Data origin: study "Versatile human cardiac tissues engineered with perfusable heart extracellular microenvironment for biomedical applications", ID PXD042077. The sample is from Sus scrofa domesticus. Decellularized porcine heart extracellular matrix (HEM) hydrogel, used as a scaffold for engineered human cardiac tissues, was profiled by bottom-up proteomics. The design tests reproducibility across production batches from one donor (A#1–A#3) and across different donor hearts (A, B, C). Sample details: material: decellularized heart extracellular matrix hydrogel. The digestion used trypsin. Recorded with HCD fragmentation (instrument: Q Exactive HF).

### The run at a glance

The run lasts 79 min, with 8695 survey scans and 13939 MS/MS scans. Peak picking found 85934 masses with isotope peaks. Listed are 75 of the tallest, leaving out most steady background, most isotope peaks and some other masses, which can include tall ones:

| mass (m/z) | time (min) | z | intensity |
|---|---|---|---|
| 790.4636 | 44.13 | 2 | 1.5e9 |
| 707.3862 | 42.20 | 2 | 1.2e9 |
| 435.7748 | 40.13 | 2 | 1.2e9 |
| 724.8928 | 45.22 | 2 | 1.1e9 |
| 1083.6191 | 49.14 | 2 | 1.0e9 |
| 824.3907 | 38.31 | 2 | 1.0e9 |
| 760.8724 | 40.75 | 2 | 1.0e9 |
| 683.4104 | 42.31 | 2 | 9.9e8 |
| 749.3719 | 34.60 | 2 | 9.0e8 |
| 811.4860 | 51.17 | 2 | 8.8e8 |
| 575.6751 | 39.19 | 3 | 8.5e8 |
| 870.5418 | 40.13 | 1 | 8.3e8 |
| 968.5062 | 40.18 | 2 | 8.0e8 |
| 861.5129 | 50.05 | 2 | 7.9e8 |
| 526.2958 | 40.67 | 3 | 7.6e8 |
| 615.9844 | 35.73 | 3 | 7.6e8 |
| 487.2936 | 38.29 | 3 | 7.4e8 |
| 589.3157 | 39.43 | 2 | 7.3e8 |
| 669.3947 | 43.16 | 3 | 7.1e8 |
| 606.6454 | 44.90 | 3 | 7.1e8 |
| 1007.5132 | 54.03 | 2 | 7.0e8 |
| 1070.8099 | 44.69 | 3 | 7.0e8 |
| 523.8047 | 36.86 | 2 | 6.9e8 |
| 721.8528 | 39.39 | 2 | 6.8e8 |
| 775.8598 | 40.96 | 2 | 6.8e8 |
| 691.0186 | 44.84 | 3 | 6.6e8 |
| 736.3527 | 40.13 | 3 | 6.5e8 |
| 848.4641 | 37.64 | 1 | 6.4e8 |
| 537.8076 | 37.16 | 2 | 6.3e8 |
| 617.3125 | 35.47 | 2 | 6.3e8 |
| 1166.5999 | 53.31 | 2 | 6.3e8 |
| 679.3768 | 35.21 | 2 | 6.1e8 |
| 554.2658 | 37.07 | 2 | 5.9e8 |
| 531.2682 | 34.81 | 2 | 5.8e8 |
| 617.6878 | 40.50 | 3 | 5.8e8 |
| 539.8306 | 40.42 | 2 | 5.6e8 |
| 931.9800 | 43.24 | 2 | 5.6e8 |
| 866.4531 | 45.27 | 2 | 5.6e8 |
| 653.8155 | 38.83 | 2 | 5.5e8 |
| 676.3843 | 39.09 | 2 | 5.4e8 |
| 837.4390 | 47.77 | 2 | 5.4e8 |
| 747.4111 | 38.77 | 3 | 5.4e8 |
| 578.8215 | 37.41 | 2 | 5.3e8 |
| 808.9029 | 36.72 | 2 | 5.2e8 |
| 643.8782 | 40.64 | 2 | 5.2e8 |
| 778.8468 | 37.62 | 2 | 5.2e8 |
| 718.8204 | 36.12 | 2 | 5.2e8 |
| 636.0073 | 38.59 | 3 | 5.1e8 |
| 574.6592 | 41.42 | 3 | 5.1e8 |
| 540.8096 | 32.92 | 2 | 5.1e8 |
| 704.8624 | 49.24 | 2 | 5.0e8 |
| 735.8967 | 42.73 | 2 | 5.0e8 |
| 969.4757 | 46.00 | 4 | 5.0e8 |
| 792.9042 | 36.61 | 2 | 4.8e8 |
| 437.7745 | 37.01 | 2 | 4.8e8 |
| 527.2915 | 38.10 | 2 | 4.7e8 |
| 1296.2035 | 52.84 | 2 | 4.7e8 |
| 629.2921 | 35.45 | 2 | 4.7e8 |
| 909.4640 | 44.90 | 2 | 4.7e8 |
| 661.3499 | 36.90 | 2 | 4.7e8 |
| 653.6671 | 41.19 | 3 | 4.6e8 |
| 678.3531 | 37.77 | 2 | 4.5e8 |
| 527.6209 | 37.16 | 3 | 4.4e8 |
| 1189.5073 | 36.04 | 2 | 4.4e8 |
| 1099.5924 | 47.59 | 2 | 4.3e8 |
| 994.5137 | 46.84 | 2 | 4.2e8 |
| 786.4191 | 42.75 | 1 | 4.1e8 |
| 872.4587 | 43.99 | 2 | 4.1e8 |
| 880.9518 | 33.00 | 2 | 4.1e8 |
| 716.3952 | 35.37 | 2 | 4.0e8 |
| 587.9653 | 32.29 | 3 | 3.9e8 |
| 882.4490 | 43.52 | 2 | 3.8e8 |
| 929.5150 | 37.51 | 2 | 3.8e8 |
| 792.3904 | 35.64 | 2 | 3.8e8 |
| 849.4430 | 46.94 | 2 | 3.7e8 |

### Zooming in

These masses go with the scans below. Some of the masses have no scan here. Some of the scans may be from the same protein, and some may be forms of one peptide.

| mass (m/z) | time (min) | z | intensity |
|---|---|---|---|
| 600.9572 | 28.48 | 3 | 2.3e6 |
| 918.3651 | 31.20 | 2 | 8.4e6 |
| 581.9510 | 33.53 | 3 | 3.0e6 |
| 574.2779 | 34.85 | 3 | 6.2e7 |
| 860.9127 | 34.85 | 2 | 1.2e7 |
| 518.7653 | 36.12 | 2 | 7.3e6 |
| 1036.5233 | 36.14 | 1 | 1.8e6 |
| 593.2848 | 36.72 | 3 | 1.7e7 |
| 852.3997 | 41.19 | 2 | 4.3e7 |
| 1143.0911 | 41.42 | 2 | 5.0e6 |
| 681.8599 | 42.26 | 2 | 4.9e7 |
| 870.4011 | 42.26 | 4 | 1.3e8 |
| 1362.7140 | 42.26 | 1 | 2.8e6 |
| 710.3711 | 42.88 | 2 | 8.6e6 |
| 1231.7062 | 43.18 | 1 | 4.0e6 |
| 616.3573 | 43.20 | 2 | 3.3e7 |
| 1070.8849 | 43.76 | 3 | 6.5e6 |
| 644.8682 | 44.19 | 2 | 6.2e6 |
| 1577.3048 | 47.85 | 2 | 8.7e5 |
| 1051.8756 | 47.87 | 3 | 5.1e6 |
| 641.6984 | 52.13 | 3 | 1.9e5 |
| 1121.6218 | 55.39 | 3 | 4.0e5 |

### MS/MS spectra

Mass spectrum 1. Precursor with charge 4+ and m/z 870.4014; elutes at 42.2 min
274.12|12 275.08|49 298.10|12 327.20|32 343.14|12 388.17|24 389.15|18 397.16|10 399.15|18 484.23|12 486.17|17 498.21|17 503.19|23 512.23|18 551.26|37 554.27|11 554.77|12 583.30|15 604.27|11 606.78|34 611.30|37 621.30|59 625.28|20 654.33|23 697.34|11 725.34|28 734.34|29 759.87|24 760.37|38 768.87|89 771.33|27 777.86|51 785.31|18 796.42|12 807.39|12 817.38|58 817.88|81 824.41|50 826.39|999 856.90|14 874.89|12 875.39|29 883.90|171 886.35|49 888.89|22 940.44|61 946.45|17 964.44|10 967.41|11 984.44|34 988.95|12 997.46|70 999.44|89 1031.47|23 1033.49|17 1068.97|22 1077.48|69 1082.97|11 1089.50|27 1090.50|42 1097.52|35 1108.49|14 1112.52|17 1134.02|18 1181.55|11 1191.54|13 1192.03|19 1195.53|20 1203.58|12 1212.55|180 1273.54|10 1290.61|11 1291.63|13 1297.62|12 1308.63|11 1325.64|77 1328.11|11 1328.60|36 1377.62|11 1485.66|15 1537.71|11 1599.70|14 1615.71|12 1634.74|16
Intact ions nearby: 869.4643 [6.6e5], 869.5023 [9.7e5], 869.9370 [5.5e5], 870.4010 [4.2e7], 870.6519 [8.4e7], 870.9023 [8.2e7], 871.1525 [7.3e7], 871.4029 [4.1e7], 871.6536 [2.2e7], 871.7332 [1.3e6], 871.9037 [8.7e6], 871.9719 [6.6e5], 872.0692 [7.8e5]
Explained peaks: none
Interpretation: unassigned

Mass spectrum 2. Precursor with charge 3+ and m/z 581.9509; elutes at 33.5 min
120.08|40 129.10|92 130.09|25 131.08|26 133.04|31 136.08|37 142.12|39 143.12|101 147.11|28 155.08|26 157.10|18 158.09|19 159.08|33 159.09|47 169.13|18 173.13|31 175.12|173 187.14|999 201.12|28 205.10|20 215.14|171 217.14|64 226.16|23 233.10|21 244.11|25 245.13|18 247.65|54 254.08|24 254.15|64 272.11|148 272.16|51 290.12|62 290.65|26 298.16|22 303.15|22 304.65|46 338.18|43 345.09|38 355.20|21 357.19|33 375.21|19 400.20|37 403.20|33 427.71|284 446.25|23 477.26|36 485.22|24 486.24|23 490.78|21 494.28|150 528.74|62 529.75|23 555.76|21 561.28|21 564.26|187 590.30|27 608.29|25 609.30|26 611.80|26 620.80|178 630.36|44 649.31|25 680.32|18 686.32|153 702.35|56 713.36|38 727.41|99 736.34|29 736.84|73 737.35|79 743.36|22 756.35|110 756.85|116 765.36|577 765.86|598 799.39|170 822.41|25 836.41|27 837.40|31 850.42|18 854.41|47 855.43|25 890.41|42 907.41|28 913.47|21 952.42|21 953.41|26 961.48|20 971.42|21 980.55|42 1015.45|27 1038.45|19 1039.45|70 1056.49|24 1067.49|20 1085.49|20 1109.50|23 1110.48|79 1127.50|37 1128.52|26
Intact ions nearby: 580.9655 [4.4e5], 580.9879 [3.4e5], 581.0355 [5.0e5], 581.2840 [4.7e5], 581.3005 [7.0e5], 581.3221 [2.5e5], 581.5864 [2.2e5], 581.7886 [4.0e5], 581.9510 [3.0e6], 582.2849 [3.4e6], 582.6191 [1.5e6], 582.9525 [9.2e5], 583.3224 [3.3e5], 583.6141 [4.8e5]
Explained peaks: 131.08 internal-GT-28, 136.08 immonium Y, 158.09 y1-17, 159.08 internal-GT, 175.12 y1, 187.14 a2, 205.10 internal-TM-28, 215.14 b2, 217.14 internal-MI-28, 233.10 internal-TM, 245.13 internal-MI, 247.65 y3^2, 254.15 b3-18, 272.11 internal-GTM-18, 272.16 b3, 290.12 internal-GTM, 355.20 b4-18, 403.20 internal-LGTM, 427.71 y7^2, 477.26 y3-17, 485.22 y8^2, 486.24 b5-18, 494.28 y3, 528.74 y9^2, 564.26 y10^2, 611.80 y11-18^2, 620.80 y11^2, 649.31 y5-17, 686.32 y12^2, 736.34 y6-17, 736.84 y13^2, 737.35 y13^2+i, 756.35 y14-18^2, 756.85 y14-18^2+i, 765.36 y14^2, 765.86 y14^2+i, 836.41 y7-18, 854.41 y7, 1038.45 y9-18, 1039.45 y9-17, 1109.50 y10-18, 1110.48 y10-17, 1127.50 y10
Interpretation: TLGTMIASDTSGDYRR
How sure: almost certain
Source protein: Annexin (ANXA7, A0A8D1H0T0)

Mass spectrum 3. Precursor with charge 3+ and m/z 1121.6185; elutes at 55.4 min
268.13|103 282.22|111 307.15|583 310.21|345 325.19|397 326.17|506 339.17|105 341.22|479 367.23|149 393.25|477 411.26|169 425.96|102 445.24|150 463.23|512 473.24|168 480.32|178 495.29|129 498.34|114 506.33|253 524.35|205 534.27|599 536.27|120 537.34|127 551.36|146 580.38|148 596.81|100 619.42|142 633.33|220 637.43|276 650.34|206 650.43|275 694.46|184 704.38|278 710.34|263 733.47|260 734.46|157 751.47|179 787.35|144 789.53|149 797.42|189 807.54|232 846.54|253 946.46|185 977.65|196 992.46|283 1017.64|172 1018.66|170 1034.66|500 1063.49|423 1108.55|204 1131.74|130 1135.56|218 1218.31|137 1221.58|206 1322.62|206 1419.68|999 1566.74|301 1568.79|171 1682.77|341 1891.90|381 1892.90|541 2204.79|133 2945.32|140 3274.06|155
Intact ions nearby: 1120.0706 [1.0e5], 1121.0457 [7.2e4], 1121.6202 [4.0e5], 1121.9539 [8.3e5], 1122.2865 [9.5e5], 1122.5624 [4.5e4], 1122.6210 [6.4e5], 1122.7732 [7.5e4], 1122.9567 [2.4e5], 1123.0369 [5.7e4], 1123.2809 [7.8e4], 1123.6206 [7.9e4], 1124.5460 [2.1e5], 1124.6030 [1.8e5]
Explained peaks: 307.15 y2, 310.21 internal-PLV, 325.19 internal-LPN, 326.17 internal-PID, 341.22 b3, 463.23 y4, 473.24 internal-PIDF, 534.27 y5, 551.36 b5, 633.33 y6, 637.43 internal-PLVTIL, 650.43 b6, 704.38 y7, 710.34 y14^2, 733.47 b7-18, 751.47 b7, 846.54 b8-18, 946.46 y18^2, 977.65 b9, 992.46 y9, 1034.66 b10, 1063.49 y10, 1108.55 y21^2, 1221.58 y12, 1322.62 y13, 1419.68 y14, 1566.74 y15, 1891.90 y18, 1892.90 y18+i
Interpretation: [Carbamidomethyl]-GLLPLVTILGLPNLPIDFPTSAAC[Carbamidomethyl]QAVAGVC[Carbamidomethyl]K
How sure: about even
Source protein: E3 ubiquitin-protein ligase HUWE1 (HUWE1, A0A4X1V1Y8), if the peptide is right

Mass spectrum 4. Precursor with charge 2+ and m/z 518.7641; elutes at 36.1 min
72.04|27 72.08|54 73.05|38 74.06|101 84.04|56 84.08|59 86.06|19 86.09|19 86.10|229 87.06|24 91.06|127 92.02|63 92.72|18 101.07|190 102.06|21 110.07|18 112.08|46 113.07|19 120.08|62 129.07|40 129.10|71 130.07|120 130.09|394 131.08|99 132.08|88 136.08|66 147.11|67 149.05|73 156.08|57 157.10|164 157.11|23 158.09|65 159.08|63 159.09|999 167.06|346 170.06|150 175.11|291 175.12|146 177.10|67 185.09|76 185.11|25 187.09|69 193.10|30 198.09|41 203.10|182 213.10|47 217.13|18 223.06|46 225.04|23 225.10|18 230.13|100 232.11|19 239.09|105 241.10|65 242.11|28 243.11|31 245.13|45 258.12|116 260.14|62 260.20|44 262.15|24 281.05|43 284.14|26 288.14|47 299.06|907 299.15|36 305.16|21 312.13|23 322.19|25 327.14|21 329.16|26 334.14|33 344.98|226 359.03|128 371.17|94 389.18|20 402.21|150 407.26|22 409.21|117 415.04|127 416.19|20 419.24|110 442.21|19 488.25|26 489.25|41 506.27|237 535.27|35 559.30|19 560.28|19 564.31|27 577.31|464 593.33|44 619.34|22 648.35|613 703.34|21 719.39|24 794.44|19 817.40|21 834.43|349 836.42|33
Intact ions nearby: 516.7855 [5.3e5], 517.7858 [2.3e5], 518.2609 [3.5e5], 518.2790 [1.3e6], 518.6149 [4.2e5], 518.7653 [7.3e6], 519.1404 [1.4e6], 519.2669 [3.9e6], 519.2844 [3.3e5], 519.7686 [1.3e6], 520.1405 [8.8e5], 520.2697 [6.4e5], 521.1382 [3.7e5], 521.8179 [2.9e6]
Explained peaks: 74.06 a1, 120.08 immonium F, 131.08 internal-AS-28, 157.11 y1-18, 158.09 y1-17, 159.08 internal-AS, 159.09 immonium W, 175.11 a2, 175.12 y1, 185.09 b2-18, 203.10 b2, 230.13 internal-WA-28, 245.13 y4-17^2, 258.12 internal-WA, 260.14 internal-TW-28, 288.14 internal-TW, 305.16 y2-17, 322.19 y2, 329.16 internal-WAA, 371.17 b3-18, 389.18 b3, 402.21 y3-17, 409.21 y7-17^2, 416.19 internal-WAAS, 419.24 y3, 442.21 b4-18, 489.25 y4-17, 506.27 y4, 559.30 y5-18, 560.28 y5-17, 577.31 y5, 648.35 y6, 817.40 y7-17, 834.43 y7
Interpretation: TTWAASPFR
How sure: almost certain
Source protein: BAG family molecular chaperone regulator 3 (BAG3, A0A0B8RTW8)

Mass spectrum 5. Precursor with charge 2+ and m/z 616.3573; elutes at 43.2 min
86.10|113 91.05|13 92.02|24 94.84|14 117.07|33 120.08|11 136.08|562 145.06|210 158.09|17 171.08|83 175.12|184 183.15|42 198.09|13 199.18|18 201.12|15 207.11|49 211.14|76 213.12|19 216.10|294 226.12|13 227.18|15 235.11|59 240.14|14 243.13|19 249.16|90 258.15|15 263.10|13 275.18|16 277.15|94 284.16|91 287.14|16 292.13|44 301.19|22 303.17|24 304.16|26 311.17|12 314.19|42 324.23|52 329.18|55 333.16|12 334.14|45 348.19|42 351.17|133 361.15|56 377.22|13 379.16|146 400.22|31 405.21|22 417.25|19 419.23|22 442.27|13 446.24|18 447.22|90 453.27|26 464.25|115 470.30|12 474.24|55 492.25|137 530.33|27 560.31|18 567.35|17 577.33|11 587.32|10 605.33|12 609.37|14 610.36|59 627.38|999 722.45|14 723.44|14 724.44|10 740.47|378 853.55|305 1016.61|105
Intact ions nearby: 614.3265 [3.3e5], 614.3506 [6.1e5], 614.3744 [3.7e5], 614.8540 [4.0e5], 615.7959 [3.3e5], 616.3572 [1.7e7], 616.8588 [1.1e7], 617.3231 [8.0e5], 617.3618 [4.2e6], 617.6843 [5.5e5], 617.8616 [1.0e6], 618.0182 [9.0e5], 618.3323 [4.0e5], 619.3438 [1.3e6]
Explained peaks: 86.10 immonium L/I, 117.07 a2, 136.08 immonium Y, 145.06 b2, 158.09 y1-17, 175.12 y1, 183.15 internal-IP-28, 198.09 b3-18, 199.18 internal-LI-28, 207.11 internal-AY-28, 211.14 internal-IP, 216.10 b3, 227.18 internal-LI, 235.11 internal-AY, 243.13 internal-LE, 249.16 internal-YL-28, 277.15 internal-YL, 287.14 y2-17, 292.13 internal-GAY, 304.16 y2, 314.19 y5^2, 324.23 internal-LIP, 348.19 internal-AYL, 351.17 a4, 361.15 b4-18, 379.16 b4, 400.22 y3-17, 405.21 internal-GAYL, 417.25 y3, 453.27 internal-PLLE, 464.25 a5, 474.24 b5-18, 492.25 b5, 530.33 y4, 577.33 a6, 587.32 b6-18, 605.33 b6, 609.37 y5-18, 610.36 y5-17, 627.38 y5, 722.45 y6-18, 723.44 y6-17, 740.47 y6, 853.55 y7, 1016.61 y8
Interpretation: SGAYLIPLLER
How sure: almost certain
Source protein: Probable ATP-dependent RNA helicase DDX6 (DDX6, F1SAJ5)

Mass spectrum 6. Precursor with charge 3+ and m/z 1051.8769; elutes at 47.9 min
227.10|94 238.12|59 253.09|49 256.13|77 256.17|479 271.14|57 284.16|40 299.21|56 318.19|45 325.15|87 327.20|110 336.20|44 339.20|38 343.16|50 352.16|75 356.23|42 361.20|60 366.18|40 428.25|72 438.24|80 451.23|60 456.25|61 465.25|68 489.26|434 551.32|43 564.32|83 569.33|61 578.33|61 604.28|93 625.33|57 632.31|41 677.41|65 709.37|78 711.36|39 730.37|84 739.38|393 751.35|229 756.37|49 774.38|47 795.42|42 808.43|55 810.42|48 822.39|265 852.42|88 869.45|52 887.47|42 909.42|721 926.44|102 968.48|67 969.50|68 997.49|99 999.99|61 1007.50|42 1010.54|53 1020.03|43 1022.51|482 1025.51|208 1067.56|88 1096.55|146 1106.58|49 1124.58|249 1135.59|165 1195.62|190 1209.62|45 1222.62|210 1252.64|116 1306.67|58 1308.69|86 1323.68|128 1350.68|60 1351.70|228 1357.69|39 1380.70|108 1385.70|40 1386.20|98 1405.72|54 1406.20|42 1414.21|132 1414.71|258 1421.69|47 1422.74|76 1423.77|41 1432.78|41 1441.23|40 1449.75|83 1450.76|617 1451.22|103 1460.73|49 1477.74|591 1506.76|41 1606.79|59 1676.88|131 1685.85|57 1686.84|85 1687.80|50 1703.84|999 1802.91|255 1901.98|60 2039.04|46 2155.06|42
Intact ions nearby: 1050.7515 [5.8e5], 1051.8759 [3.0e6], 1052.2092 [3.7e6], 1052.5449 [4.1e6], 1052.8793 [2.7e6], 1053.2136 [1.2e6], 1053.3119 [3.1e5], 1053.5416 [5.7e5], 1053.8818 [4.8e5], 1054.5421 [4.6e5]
Explained peaks: 227.10 internal-PE, 238.12 internal-PGT-18, 253.09 internal-DH, 256.13 internal-PGT, 256.17 b3, 299.21 a4, 327.20 b4, 336.20 internal-HVV, 343.16 internal-PGTS, 352.16 internal-DHV, 361.20 y2, 366.18 internal-IDH, 456.25 internal-PGTSL, 465.25 internal-IDHV, 489.26 y3, 569.33 internal-PGTSLL, 604.28 y4, 625.33 b8-18, 730.37 y13-18^2, 739.38 y13^2, 751.35 y5, 756.37 b9-18, 774.38 b9, 822.39 y6, 852.42 y15^2, 887.47 b10, 909.42 y7, 1020.03 y18^2, 1022.51 y8, 1135.59 y9, 1222.62 y10, 1252.64 b13, 1306.67 y23^2, 1323.68 y11, 1351.70 b14, 1380.70 y12, 1385.70 y25^2, 1386.20 y25^2+i, 1414.21 y26^2, 1414.71 y26^2+i, 1441.23 y27-17^2, 1450.76 b15, 1477.74 y13, 1606.79 y14, 1676.88 b17, 1703.84 y15, 1802.91 y16, 1901.98 y17, 2039.04 y18
Interpretation: AALAGGTTMIIDHVVPEPGTSLLSAFDQWR
How sure: almost certain
Source protein: Dihydropyrimidinase-related protein 2 (DPYSL2, F1RJT3)

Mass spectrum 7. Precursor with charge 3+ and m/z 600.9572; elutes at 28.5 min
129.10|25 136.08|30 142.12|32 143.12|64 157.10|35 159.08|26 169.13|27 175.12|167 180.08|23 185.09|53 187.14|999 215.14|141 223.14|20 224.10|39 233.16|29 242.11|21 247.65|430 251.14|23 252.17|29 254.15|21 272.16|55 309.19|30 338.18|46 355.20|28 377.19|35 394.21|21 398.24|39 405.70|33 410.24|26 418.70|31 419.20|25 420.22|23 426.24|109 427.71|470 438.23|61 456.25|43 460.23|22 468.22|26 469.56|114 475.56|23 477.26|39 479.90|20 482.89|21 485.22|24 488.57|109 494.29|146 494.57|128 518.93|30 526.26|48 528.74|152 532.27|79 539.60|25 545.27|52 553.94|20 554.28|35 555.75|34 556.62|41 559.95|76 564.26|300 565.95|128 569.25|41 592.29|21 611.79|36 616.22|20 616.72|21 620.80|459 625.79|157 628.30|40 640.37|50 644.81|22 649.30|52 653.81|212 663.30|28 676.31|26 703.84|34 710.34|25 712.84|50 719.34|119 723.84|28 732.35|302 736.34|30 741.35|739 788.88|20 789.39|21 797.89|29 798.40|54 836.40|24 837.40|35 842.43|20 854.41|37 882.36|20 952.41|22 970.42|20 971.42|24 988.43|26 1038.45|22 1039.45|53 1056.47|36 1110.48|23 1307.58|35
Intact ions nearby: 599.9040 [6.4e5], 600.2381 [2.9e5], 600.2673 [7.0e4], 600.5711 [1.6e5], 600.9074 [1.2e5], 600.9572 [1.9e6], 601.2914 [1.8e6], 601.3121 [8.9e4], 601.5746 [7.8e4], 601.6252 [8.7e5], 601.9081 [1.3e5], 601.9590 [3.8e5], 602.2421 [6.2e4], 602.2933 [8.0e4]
Relative to scan 2, the neutral mass is about 57.02 Da heavier. The peaks in common include scan 2's y3, y3^2, y7, y7^2, y8^2, y9^2, y10^2 and y11^2.
Explained peaks: 136.08 immonium Y, 159.08 internal-GT, 175.12 y1, 187.14 a2, 215.14 b2, 247.65 y3^2, 254.15 b3-18, 272.16 b3, 355.20 b4-18, 377.19 y6^2, 418.70 y7-18^2, 419.20 y7-17^2, 427.71 y7^2, 477.26 y3-17, 485.22 y8^2, 494.29 y3, 528.74 y9^2, 564.26 y10^2, 592.29 y4-17, 611.79 y11-18^2, 620.80 y11^2, 649.30 y5-17, 736.34 y6-17, 836.40 y7-18, 854.41 y7, 952.41 y8-17, 1038.45 y9-18, 1039.45 y9-17, 1056.47 y9, 1110.48 y10-17, 1307.58 b13
Interpretation: TLGTM[Carbamidomethyl]IASDTSGDYRR
How sure: about even
Could also be: [Carbamidomethyl]-TLGTMIASDTSGDYRR (less likely)
Source protein: Annexin (ANXA7, A0A8D1H0T0), if the peptide is right

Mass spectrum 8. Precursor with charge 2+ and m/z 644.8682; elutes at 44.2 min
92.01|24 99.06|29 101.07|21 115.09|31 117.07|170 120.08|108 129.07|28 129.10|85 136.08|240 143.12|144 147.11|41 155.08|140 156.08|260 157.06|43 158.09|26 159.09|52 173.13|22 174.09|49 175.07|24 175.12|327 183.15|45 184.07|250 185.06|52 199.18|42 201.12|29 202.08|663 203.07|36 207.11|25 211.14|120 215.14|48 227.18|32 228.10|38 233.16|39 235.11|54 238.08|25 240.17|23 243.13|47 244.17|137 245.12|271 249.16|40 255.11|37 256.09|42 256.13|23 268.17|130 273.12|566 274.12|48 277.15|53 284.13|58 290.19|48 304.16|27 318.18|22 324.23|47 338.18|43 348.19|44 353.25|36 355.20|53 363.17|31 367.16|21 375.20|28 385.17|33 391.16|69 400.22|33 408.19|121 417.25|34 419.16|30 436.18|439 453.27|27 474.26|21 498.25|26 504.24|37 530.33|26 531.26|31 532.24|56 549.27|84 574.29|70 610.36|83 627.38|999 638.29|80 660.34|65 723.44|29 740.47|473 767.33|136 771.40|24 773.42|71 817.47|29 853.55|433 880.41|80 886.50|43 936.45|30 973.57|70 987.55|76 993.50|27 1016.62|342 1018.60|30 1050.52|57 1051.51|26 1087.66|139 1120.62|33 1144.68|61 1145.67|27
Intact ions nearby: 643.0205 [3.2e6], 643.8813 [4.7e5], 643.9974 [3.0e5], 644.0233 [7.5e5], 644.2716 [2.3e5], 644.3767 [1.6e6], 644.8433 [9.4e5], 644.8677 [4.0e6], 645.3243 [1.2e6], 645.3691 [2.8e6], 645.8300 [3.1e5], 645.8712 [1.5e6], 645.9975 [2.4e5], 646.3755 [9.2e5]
Compared with scan 5, the neutral mass is about 57.02 Da heavier. Recurring here: that scan's y1, y2, y3, y4, y5, y6, y7 and y8. Moved by the same mass: that scan's b2 to 202.08, b3 to 273.12, b4 to 436.18, b5 to 549.27.
Explained peaks: 101.07 internal-GA-28, 117.07 a1, 129.07 internal-GA, 136.08 immonium Y, 158.09 y1-17, 174.09 a2, 175.12 y1, 183.15 internal-IP-28, 184.07 b2-18, 199.18 internal-LI-28, 202.08 b2, 207.11 internal-AY-28, 211.14 internal-IP, 215.14 internal-LE-28, 227.18 internal-LI, 235.11 internal-AY, 243.13 internal-LE, 245.12 a3, 249.16 internal-YL-28, 255.11 b3-18, 273.12 b3, 277.15 internal-YL, 304.16 y2, 324.23 internal-LIP, 348.19 internal-AYL, 400.22 y3-17, 408.19 a4, 417.25 y3, 436.18 b4, 453.27 internal-PLLE, 530.33 y4, 531.26 b5-18, 549.27 b5, 610.36 y5-17, 627.38 y5, 723.44 y6-17, 740.47 y6, 853.55 y7, 1016.62 y8, 1087.66 y9, 1144.68 y10
Interpretation: [Carbamidomethyl]-SGAYLIPLLER
How sure: more likely than not
Source protein: Probable ATP-dependent RNA helicase DDX6 (DDX6, F1SAJ5), if the peptide is right

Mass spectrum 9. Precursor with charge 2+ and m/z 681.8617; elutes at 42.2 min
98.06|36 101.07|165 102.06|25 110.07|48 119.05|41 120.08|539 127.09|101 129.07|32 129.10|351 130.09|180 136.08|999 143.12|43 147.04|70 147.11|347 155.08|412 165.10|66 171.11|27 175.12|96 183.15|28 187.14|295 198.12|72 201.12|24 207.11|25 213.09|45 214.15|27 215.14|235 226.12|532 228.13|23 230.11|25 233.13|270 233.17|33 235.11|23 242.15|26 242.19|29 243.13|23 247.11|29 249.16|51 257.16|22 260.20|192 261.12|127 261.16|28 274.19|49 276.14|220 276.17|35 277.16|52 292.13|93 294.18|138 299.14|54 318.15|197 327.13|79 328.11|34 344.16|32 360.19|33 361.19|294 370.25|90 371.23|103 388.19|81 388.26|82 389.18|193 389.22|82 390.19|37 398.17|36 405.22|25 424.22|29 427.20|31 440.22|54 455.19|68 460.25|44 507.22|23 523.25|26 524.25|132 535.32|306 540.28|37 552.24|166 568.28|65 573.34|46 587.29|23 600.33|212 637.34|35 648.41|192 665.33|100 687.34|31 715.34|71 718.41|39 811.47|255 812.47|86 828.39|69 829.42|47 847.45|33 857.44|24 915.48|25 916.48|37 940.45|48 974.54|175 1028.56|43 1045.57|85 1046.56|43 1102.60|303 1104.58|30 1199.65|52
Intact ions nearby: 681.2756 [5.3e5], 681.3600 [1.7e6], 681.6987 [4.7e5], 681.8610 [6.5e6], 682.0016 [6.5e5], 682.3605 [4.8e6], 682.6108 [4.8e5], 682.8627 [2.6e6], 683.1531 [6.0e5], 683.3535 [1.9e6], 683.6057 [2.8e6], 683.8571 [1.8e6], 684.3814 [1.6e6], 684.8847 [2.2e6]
Explained peaks: 101.07 immonium Q, 120.08 immonium F, 127.09 internal-PG-28, 129.07 internal-GA, 129.10 y1-18, 130.09 y1-17, 136.08 immonium Y, 147.11 y1, 155.08 internal-PG, 207.11 internal-AY-28, 214.15 internal-QI-28, 226.12 internal-PGA, 233.13 a2, 233.17 internal-IF-28, 235.11 internal-AY, 242.15 internal-QI, 242.19 y2-18, 249.16 internal-YI-28, 260.20 y2, 261.12 b2, 261.16 internal-IF, 276.14 internal-FQ, 277.16 internal-YI, 292.13 internal-GAY, 299.14 internal-YY-28, 318.15 b3, 327.13 internal-YY, 370.25 y3-18, 371.23 y3-17, 388.26 y3, 389.22 internal-IFQ, 398.17 internal-AYY, 424.22 internal-YIF, 440.22 internal-YYI, 455.19 internal-GAYY, 535.32 y4, 552.24 b5, 587.29 internal-YYIF, 600.33 y10^2, 648.41 y5, 665.33 internal-PGAYYI, 811.47 y6, 828.39 b7, 974.54 y7, 1045.57 y8, 1102.60 y9, 1199.65 y10
Interpretation: YPGAYYIFQIK
How sure: almost certain
Source protein: Fibulin-5 (A0A480VMY9)

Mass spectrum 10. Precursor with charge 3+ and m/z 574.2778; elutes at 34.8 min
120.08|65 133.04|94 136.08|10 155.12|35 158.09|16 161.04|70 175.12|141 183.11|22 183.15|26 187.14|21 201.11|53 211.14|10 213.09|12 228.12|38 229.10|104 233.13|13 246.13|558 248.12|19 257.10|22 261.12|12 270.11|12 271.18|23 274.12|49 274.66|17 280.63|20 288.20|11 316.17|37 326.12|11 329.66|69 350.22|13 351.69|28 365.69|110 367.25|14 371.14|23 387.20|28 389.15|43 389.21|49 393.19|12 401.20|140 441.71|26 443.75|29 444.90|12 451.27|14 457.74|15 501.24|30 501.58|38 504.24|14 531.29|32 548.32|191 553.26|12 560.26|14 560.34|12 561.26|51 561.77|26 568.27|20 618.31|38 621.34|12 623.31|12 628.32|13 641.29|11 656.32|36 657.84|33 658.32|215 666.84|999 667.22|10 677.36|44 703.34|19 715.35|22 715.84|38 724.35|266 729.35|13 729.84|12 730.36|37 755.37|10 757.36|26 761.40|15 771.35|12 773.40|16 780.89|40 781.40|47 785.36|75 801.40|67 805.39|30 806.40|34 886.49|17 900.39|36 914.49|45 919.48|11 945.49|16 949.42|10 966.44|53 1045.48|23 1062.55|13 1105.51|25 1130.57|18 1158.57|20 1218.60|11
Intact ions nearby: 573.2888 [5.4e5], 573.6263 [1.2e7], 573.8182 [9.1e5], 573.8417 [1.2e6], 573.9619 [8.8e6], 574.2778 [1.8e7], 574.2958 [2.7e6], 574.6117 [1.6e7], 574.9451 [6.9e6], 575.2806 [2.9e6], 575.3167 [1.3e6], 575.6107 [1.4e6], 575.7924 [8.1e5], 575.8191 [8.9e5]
Explained peaks: 133.04 a1, 136.08 immonium Y, 158.09 y1-17, 175.12 y1, 183.15 internal-PI-28, 211.14 internal-PI, 213.09 internal-DP, 233.13 internal-PY-28, 246.13 a2, 261.12 internal-PY, 271.18 y2-17, 274.12 b2, 274.66 y4^2, 288.20 y2, 367.25 internal-PIR, 371.14 b3-18, 389.15 b3, 444.90 y10^3, 451.27 y3, 531.29 y4-17, 548.32 y4, 553.26 y8-17^2, 561.77 y8^2, 568.27 parent-18^3, 618.31 y9^2, 656.32 internal-PIRC[Carbamidomethyl]E, 657.84 y10-18^2, 658.32 y10-17^2, 666.84 y10^2, 677.36 y5, 715.35 y11-18^2, 715.84 y11-17^2, 724.35 y11^2, 780.89 y12^2, 781.40 y12^2+i, 785.36 internal-PIRC[Carbamidomethyl]EE, 806.40 y6, 949.42 y7-17, 966.44 y7, 1105.51 y8-17, 1218.60 y9-17
Interpretation: C[Carbamidomethyl]IDPIRC[Carbamidomethyl]EEPYLR
How sure: almost certain
Source protein: Fibulin-5 (A0A480VMY9)

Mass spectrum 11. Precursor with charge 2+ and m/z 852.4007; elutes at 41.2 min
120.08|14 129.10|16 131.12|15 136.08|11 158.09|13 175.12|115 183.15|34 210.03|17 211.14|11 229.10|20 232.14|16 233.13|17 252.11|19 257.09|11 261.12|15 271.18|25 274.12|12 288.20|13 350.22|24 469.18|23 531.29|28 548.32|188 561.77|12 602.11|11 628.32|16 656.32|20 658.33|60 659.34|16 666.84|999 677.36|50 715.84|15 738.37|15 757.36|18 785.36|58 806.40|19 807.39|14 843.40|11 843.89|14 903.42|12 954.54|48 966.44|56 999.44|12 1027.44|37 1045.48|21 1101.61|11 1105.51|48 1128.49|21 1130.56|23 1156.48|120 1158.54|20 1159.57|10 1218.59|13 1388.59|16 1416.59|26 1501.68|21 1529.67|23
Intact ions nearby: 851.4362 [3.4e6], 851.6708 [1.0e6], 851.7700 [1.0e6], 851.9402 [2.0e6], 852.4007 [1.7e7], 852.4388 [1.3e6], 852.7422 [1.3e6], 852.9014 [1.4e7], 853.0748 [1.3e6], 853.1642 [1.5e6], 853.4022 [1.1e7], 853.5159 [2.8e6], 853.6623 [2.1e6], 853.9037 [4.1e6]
Against scan 10, the neutral mass is about 17.02 Da lighter. Shared peaks include scan 10's y1, y2, y4, y5, y6, y7, y8^2 and y10^2. Moved by the same mass: scan 10's b2 to 257.09.
Explained peaks: 136.08 immonium Y, 158.09 y1-17, 175.12 y1, 183.15 internal-PI-28, 211.14 internal-PI, 229.10 a2, 233.13 internal-PY-28, 257.09 b2, 261.12 internal-PY, 271.18 y2-17, 288.20 y2, 469.18 b4, 531.29 y4-17, 548.32 y4, 561.77 y8^2, 656.32 internal-PIRC[Carbamidomethyl]E, 658.33 y10-17^2, 666.84 y10^2, 677.36 y5, 715.84 y11-17^2, 738.37 b6, 785.36 internal-PIRC[Carbamidomethyl]EE, 806.40 y6, 843.40 parent-18^2, 843.89 parent-17^2, 966.44 y7, 999.44 a8, 1027.44 b8, 1105.51 y8-17, 1156.48 b9, 1218.59 y9-17, 1388.59 a11, 1416.59 b11, 1501.68 a12, 1529.67 b12
Interpretation: C[Pyro-carbamidomethyl]IDPIRC[Carbamidomethyl]EEPYLR
How sure: more likely than not
Source protein: Fibulin-5 (A0A480VMY9), if the peptide is right

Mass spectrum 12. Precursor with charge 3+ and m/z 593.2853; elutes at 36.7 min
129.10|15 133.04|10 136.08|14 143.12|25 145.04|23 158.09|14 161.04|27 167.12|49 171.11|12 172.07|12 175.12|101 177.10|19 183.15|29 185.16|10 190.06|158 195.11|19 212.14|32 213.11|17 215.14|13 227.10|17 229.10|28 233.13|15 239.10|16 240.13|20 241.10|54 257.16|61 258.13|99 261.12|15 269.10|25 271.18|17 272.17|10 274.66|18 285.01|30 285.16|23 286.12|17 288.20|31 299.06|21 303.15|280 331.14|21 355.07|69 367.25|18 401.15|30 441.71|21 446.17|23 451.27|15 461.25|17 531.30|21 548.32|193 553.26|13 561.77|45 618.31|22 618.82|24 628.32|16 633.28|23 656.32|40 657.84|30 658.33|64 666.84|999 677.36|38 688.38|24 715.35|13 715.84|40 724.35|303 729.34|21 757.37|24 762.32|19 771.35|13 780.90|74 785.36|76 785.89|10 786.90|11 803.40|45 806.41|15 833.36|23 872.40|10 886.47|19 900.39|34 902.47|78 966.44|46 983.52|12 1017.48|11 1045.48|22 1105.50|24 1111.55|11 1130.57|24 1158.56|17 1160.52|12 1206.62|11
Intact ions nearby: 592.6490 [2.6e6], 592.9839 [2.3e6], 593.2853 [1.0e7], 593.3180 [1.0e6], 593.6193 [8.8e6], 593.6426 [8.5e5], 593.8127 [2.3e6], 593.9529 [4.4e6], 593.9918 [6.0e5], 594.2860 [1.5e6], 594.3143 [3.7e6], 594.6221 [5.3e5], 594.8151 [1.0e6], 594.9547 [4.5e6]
Against scan 10, this peptide measures about 57.02 Da heavier. Shared peaks include that scan's y5, y6, y7, y8^2, y9^2, y10^2, y11^2 and y12^2. Shifted by that mass: that scan's b2 to 331.14, b3 to 446.17.
Explained peaks: 133.04 immonium C(cam), 136.08 immonium Y, 158.09 y1-17, 175.12 y1, 190.06 a1, 227.10 internal-EP, 233.13 internal-PY-28, 261.12 internal-PY, 271.18 y2-17, 274.66 y4^2, 288.20 y2, 303.15 a2, 331.14 b2, 367.25 internal-PIR, 446.17 b3, 451.27 y3, 531.30 y4-17, 548.32 y4, 553.26 y8-17^2, 561.77 y8^2, 618.31 y9^2, 618.82 y9^2+i, 656.32 internal-PIRC[Carbamidomethyl]E, 657.84 y10-18^2, 658.33 y10-17^2, 666.84 y10^2, 677.36 y5, 715.35 y11-18^2, 715.84 y11-17^2, 724.35 y11^2, 780.90 y12^2, 785.36 internal-PIRC[Carbamidomethyl]EE, 806.41 y6, 966.44 y7, 1105.50 y8-17
Interpretation: [Carbamidomethyl]-C[Carbamidomethyl]IDPIRC[Carbamidomethyl]EEPYLR
How sure: more likely than not
Source protein: Fibulin-5 (A0A480VMY9), if the peptide is right

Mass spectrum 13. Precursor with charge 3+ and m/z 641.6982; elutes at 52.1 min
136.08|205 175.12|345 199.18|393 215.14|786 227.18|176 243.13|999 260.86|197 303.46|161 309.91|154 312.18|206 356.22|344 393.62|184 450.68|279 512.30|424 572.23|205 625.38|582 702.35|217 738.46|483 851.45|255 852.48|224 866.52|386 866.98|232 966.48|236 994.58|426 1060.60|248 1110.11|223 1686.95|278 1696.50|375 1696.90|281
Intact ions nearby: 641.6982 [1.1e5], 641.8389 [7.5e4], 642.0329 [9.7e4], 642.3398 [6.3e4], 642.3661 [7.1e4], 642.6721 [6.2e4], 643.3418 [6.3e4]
Explained peaks: 175.12 y1, 215.14 a2, 243.13 b2, 312.18 y2, 356.22 b3, 512.30 y4, 625.38 y5, 738.46 y6, 866.52 y7, 994.58 y8
Interpretation: LELITDMLQQLLSLHR
How sure: almost certain
Source protein: Potassium voltage-gated channel subfamily KQT member 1 (KCNQ1, Q9TTJ7)

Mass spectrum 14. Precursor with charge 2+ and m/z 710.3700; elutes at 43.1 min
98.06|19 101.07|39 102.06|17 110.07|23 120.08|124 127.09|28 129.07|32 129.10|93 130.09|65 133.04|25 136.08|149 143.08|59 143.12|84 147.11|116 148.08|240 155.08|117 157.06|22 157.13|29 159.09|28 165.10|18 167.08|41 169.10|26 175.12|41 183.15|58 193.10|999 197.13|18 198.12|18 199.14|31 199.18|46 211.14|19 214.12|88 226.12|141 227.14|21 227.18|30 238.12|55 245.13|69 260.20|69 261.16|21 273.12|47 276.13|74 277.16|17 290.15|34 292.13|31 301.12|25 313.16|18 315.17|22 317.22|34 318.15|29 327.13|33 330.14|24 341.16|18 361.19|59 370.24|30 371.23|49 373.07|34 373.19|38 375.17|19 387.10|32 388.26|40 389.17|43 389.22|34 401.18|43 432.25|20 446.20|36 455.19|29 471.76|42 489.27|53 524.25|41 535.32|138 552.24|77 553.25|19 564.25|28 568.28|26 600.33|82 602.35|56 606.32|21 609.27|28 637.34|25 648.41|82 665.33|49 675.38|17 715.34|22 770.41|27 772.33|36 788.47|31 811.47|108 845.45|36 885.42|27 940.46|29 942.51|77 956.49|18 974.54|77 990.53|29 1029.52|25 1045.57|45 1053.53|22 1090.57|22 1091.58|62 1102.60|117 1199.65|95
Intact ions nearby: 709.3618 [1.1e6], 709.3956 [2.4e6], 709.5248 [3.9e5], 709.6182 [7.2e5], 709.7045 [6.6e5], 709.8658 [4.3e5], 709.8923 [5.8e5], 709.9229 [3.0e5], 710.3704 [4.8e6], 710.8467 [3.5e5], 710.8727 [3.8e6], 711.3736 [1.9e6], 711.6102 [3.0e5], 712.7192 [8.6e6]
Relative to scan 9, this peptide measures about 57.02 Da heavier. Shared peaks include that scan's y4, y5, y6, y7, y8, y9, y10 and y10^2. Shifted by that mass: that scan's b2 to 318.15, b3 to 375.17, b5 to 609.27, b7 to 885.42.
Explained peaks: 101.07 immonium Q, 120.08 immonium F, 127.09 internal-PG-28, 129.07 internal-GA, 129.10 y1-18, 130.09 y1-17, 136.08 immonium Y, 147.11 y1, 155.08 internal-PG, 193.10 a1, 226.12 internal-PGA, 260.20 y2, 261.16 internal-IF, 276.13 internal-FQ, 277.16 internal-YI, 290.15 a2, 292.13 internal-GAY, 318.15 b2, 327.13 internal-YY, 370.24 y3-18, 371.23 y3-17, 375.17 b3, 388.26 y3, 389.22 internal-IFQ, 446.20 b4, 455.19 internal-GAYY, 535.32 y4, 600.33 y10^2, 609.27 b5, 648.41 y5, 665.33 internal-PGAYYI, 772.33 b6, 811.47 y6, 885.42 b7, 974.54 y7, 1045.57 y8, 1102.60 y9, 1199.65 y10
Interpretation: [Carbamidomethyl]-YPGAYYIFQIK
How sure: highly likely
Source protein: Fibulin-5 (A0A480VMY9)

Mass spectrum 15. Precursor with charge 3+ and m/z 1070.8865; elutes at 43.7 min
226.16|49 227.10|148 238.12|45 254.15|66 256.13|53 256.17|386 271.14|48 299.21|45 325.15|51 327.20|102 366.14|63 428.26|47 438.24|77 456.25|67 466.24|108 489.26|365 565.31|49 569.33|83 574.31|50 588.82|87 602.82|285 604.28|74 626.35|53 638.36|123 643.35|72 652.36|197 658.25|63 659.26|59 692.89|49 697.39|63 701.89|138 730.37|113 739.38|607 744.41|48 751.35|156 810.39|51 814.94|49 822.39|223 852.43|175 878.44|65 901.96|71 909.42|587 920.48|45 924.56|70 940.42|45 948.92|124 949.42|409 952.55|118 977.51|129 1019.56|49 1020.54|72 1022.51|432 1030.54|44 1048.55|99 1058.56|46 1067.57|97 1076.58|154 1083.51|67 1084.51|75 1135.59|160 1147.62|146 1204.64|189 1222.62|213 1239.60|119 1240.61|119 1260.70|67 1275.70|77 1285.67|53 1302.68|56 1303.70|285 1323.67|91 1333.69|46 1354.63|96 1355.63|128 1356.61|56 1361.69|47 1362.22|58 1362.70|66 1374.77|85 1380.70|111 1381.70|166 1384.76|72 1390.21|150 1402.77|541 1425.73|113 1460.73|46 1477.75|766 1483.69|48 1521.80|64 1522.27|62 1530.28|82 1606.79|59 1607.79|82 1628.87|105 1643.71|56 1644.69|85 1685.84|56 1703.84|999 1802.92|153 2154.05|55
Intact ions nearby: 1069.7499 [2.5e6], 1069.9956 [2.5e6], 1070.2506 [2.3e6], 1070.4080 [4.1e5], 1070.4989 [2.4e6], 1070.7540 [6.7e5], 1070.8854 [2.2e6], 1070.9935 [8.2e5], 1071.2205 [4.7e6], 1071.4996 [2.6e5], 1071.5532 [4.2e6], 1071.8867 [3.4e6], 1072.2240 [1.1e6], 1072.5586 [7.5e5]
Explained peaks: none
Interpretation: unidentified

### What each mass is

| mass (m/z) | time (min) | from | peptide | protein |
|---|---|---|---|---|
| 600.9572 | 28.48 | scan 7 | TLGTM[Carbamidomethyl]IASDTSGDYRR (uncertain) | ANXA7, if the peptide is right |
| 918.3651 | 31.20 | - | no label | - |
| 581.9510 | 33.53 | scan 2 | TLGTMIASDTSGDYRR | ANXA7 |
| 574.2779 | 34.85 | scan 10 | C[Carbamidomethyl]IDPIRC[Carbamidomethyl]EEPYLR | Fibulin-5 (A0A480VMY9) |
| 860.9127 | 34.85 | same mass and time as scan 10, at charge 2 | C[Carbamidomethyl]IDPIRC[Carbamidomethyl]EEPYLR | Fibulin-5 (A0A480VMY9) |
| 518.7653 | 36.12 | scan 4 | TTWAASPFR | BAG3 |
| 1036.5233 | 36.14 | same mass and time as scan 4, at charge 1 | TTWAASPFR | BAG3 |
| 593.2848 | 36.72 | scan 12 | [Carbamidomethyl]-C[Carbamidomethyl]IDPIRC[Carbamidomethyl]EEPYLR (uncertain) | Fibulin-5 (A0A480VMY9), if the peptide is right |
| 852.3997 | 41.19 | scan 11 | C[Pyro-carbamidomethyl]IDPIRC[Carbamidomethyl]EEPYLR (uncertain) | Fibulin-5 (A0A480VMY9), if the peptide is right |
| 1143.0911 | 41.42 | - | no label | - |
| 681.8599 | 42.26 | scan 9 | YPGAYYIFQIK | Fibulin-5 (A0A480VMY9) |
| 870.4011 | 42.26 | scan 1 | no label | - |
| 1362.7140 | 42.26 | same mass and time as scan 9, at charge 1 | YPGAYYIFQIK | Fibulin-5 (A0A480VMY9) |
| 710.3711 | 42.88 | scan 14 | [Carbamidomethyl]-YPGAYYIFQIK | Fibulin-5 (A0A480VMY9) |
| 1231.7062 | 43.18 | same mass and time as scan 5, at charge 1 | SGAYLIPLLER | DDX6 |
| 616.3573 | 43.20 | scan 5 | SGAYLIPLLER | DDX6 |
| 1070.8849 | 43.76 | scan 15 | no label | - |
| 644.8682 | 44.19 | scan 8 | [Carbamidomethyl]-SGAYLIPLLER (uncertain) | DDX6, if the peptide is right |
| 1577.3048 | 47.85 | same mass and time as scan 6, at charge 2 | AALAGGTTMIIDHVVPEPGTSLLSAFDQWR | DPYSL2 |
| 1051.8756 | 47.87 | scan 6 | AALAGGTTMIIDHVVPEPGTSLLSAFDQWR | DPYSL2 |
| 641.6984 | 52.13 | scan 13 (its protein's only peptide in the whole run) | LELITDMLQQLLSLHR | KCNQ1 (rests on one peptide) |
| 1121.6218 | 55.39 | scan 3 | [Carbamidomethyl]-GLLPLVTILGLPNLPIDFPTSAAC[Carbamidomethyl]QAVAGVC[Carbamidomethyl]K (uncertain) | HUWE1, if the peptide is right |

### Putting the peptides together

- Scans 9, 10 and 14: 2 peptides of Fibulin-5 (A0A480VMY9). These scans cover residues 409-421 and 469-479 of its 526 residues. Scans 11 and 12 may belong here too.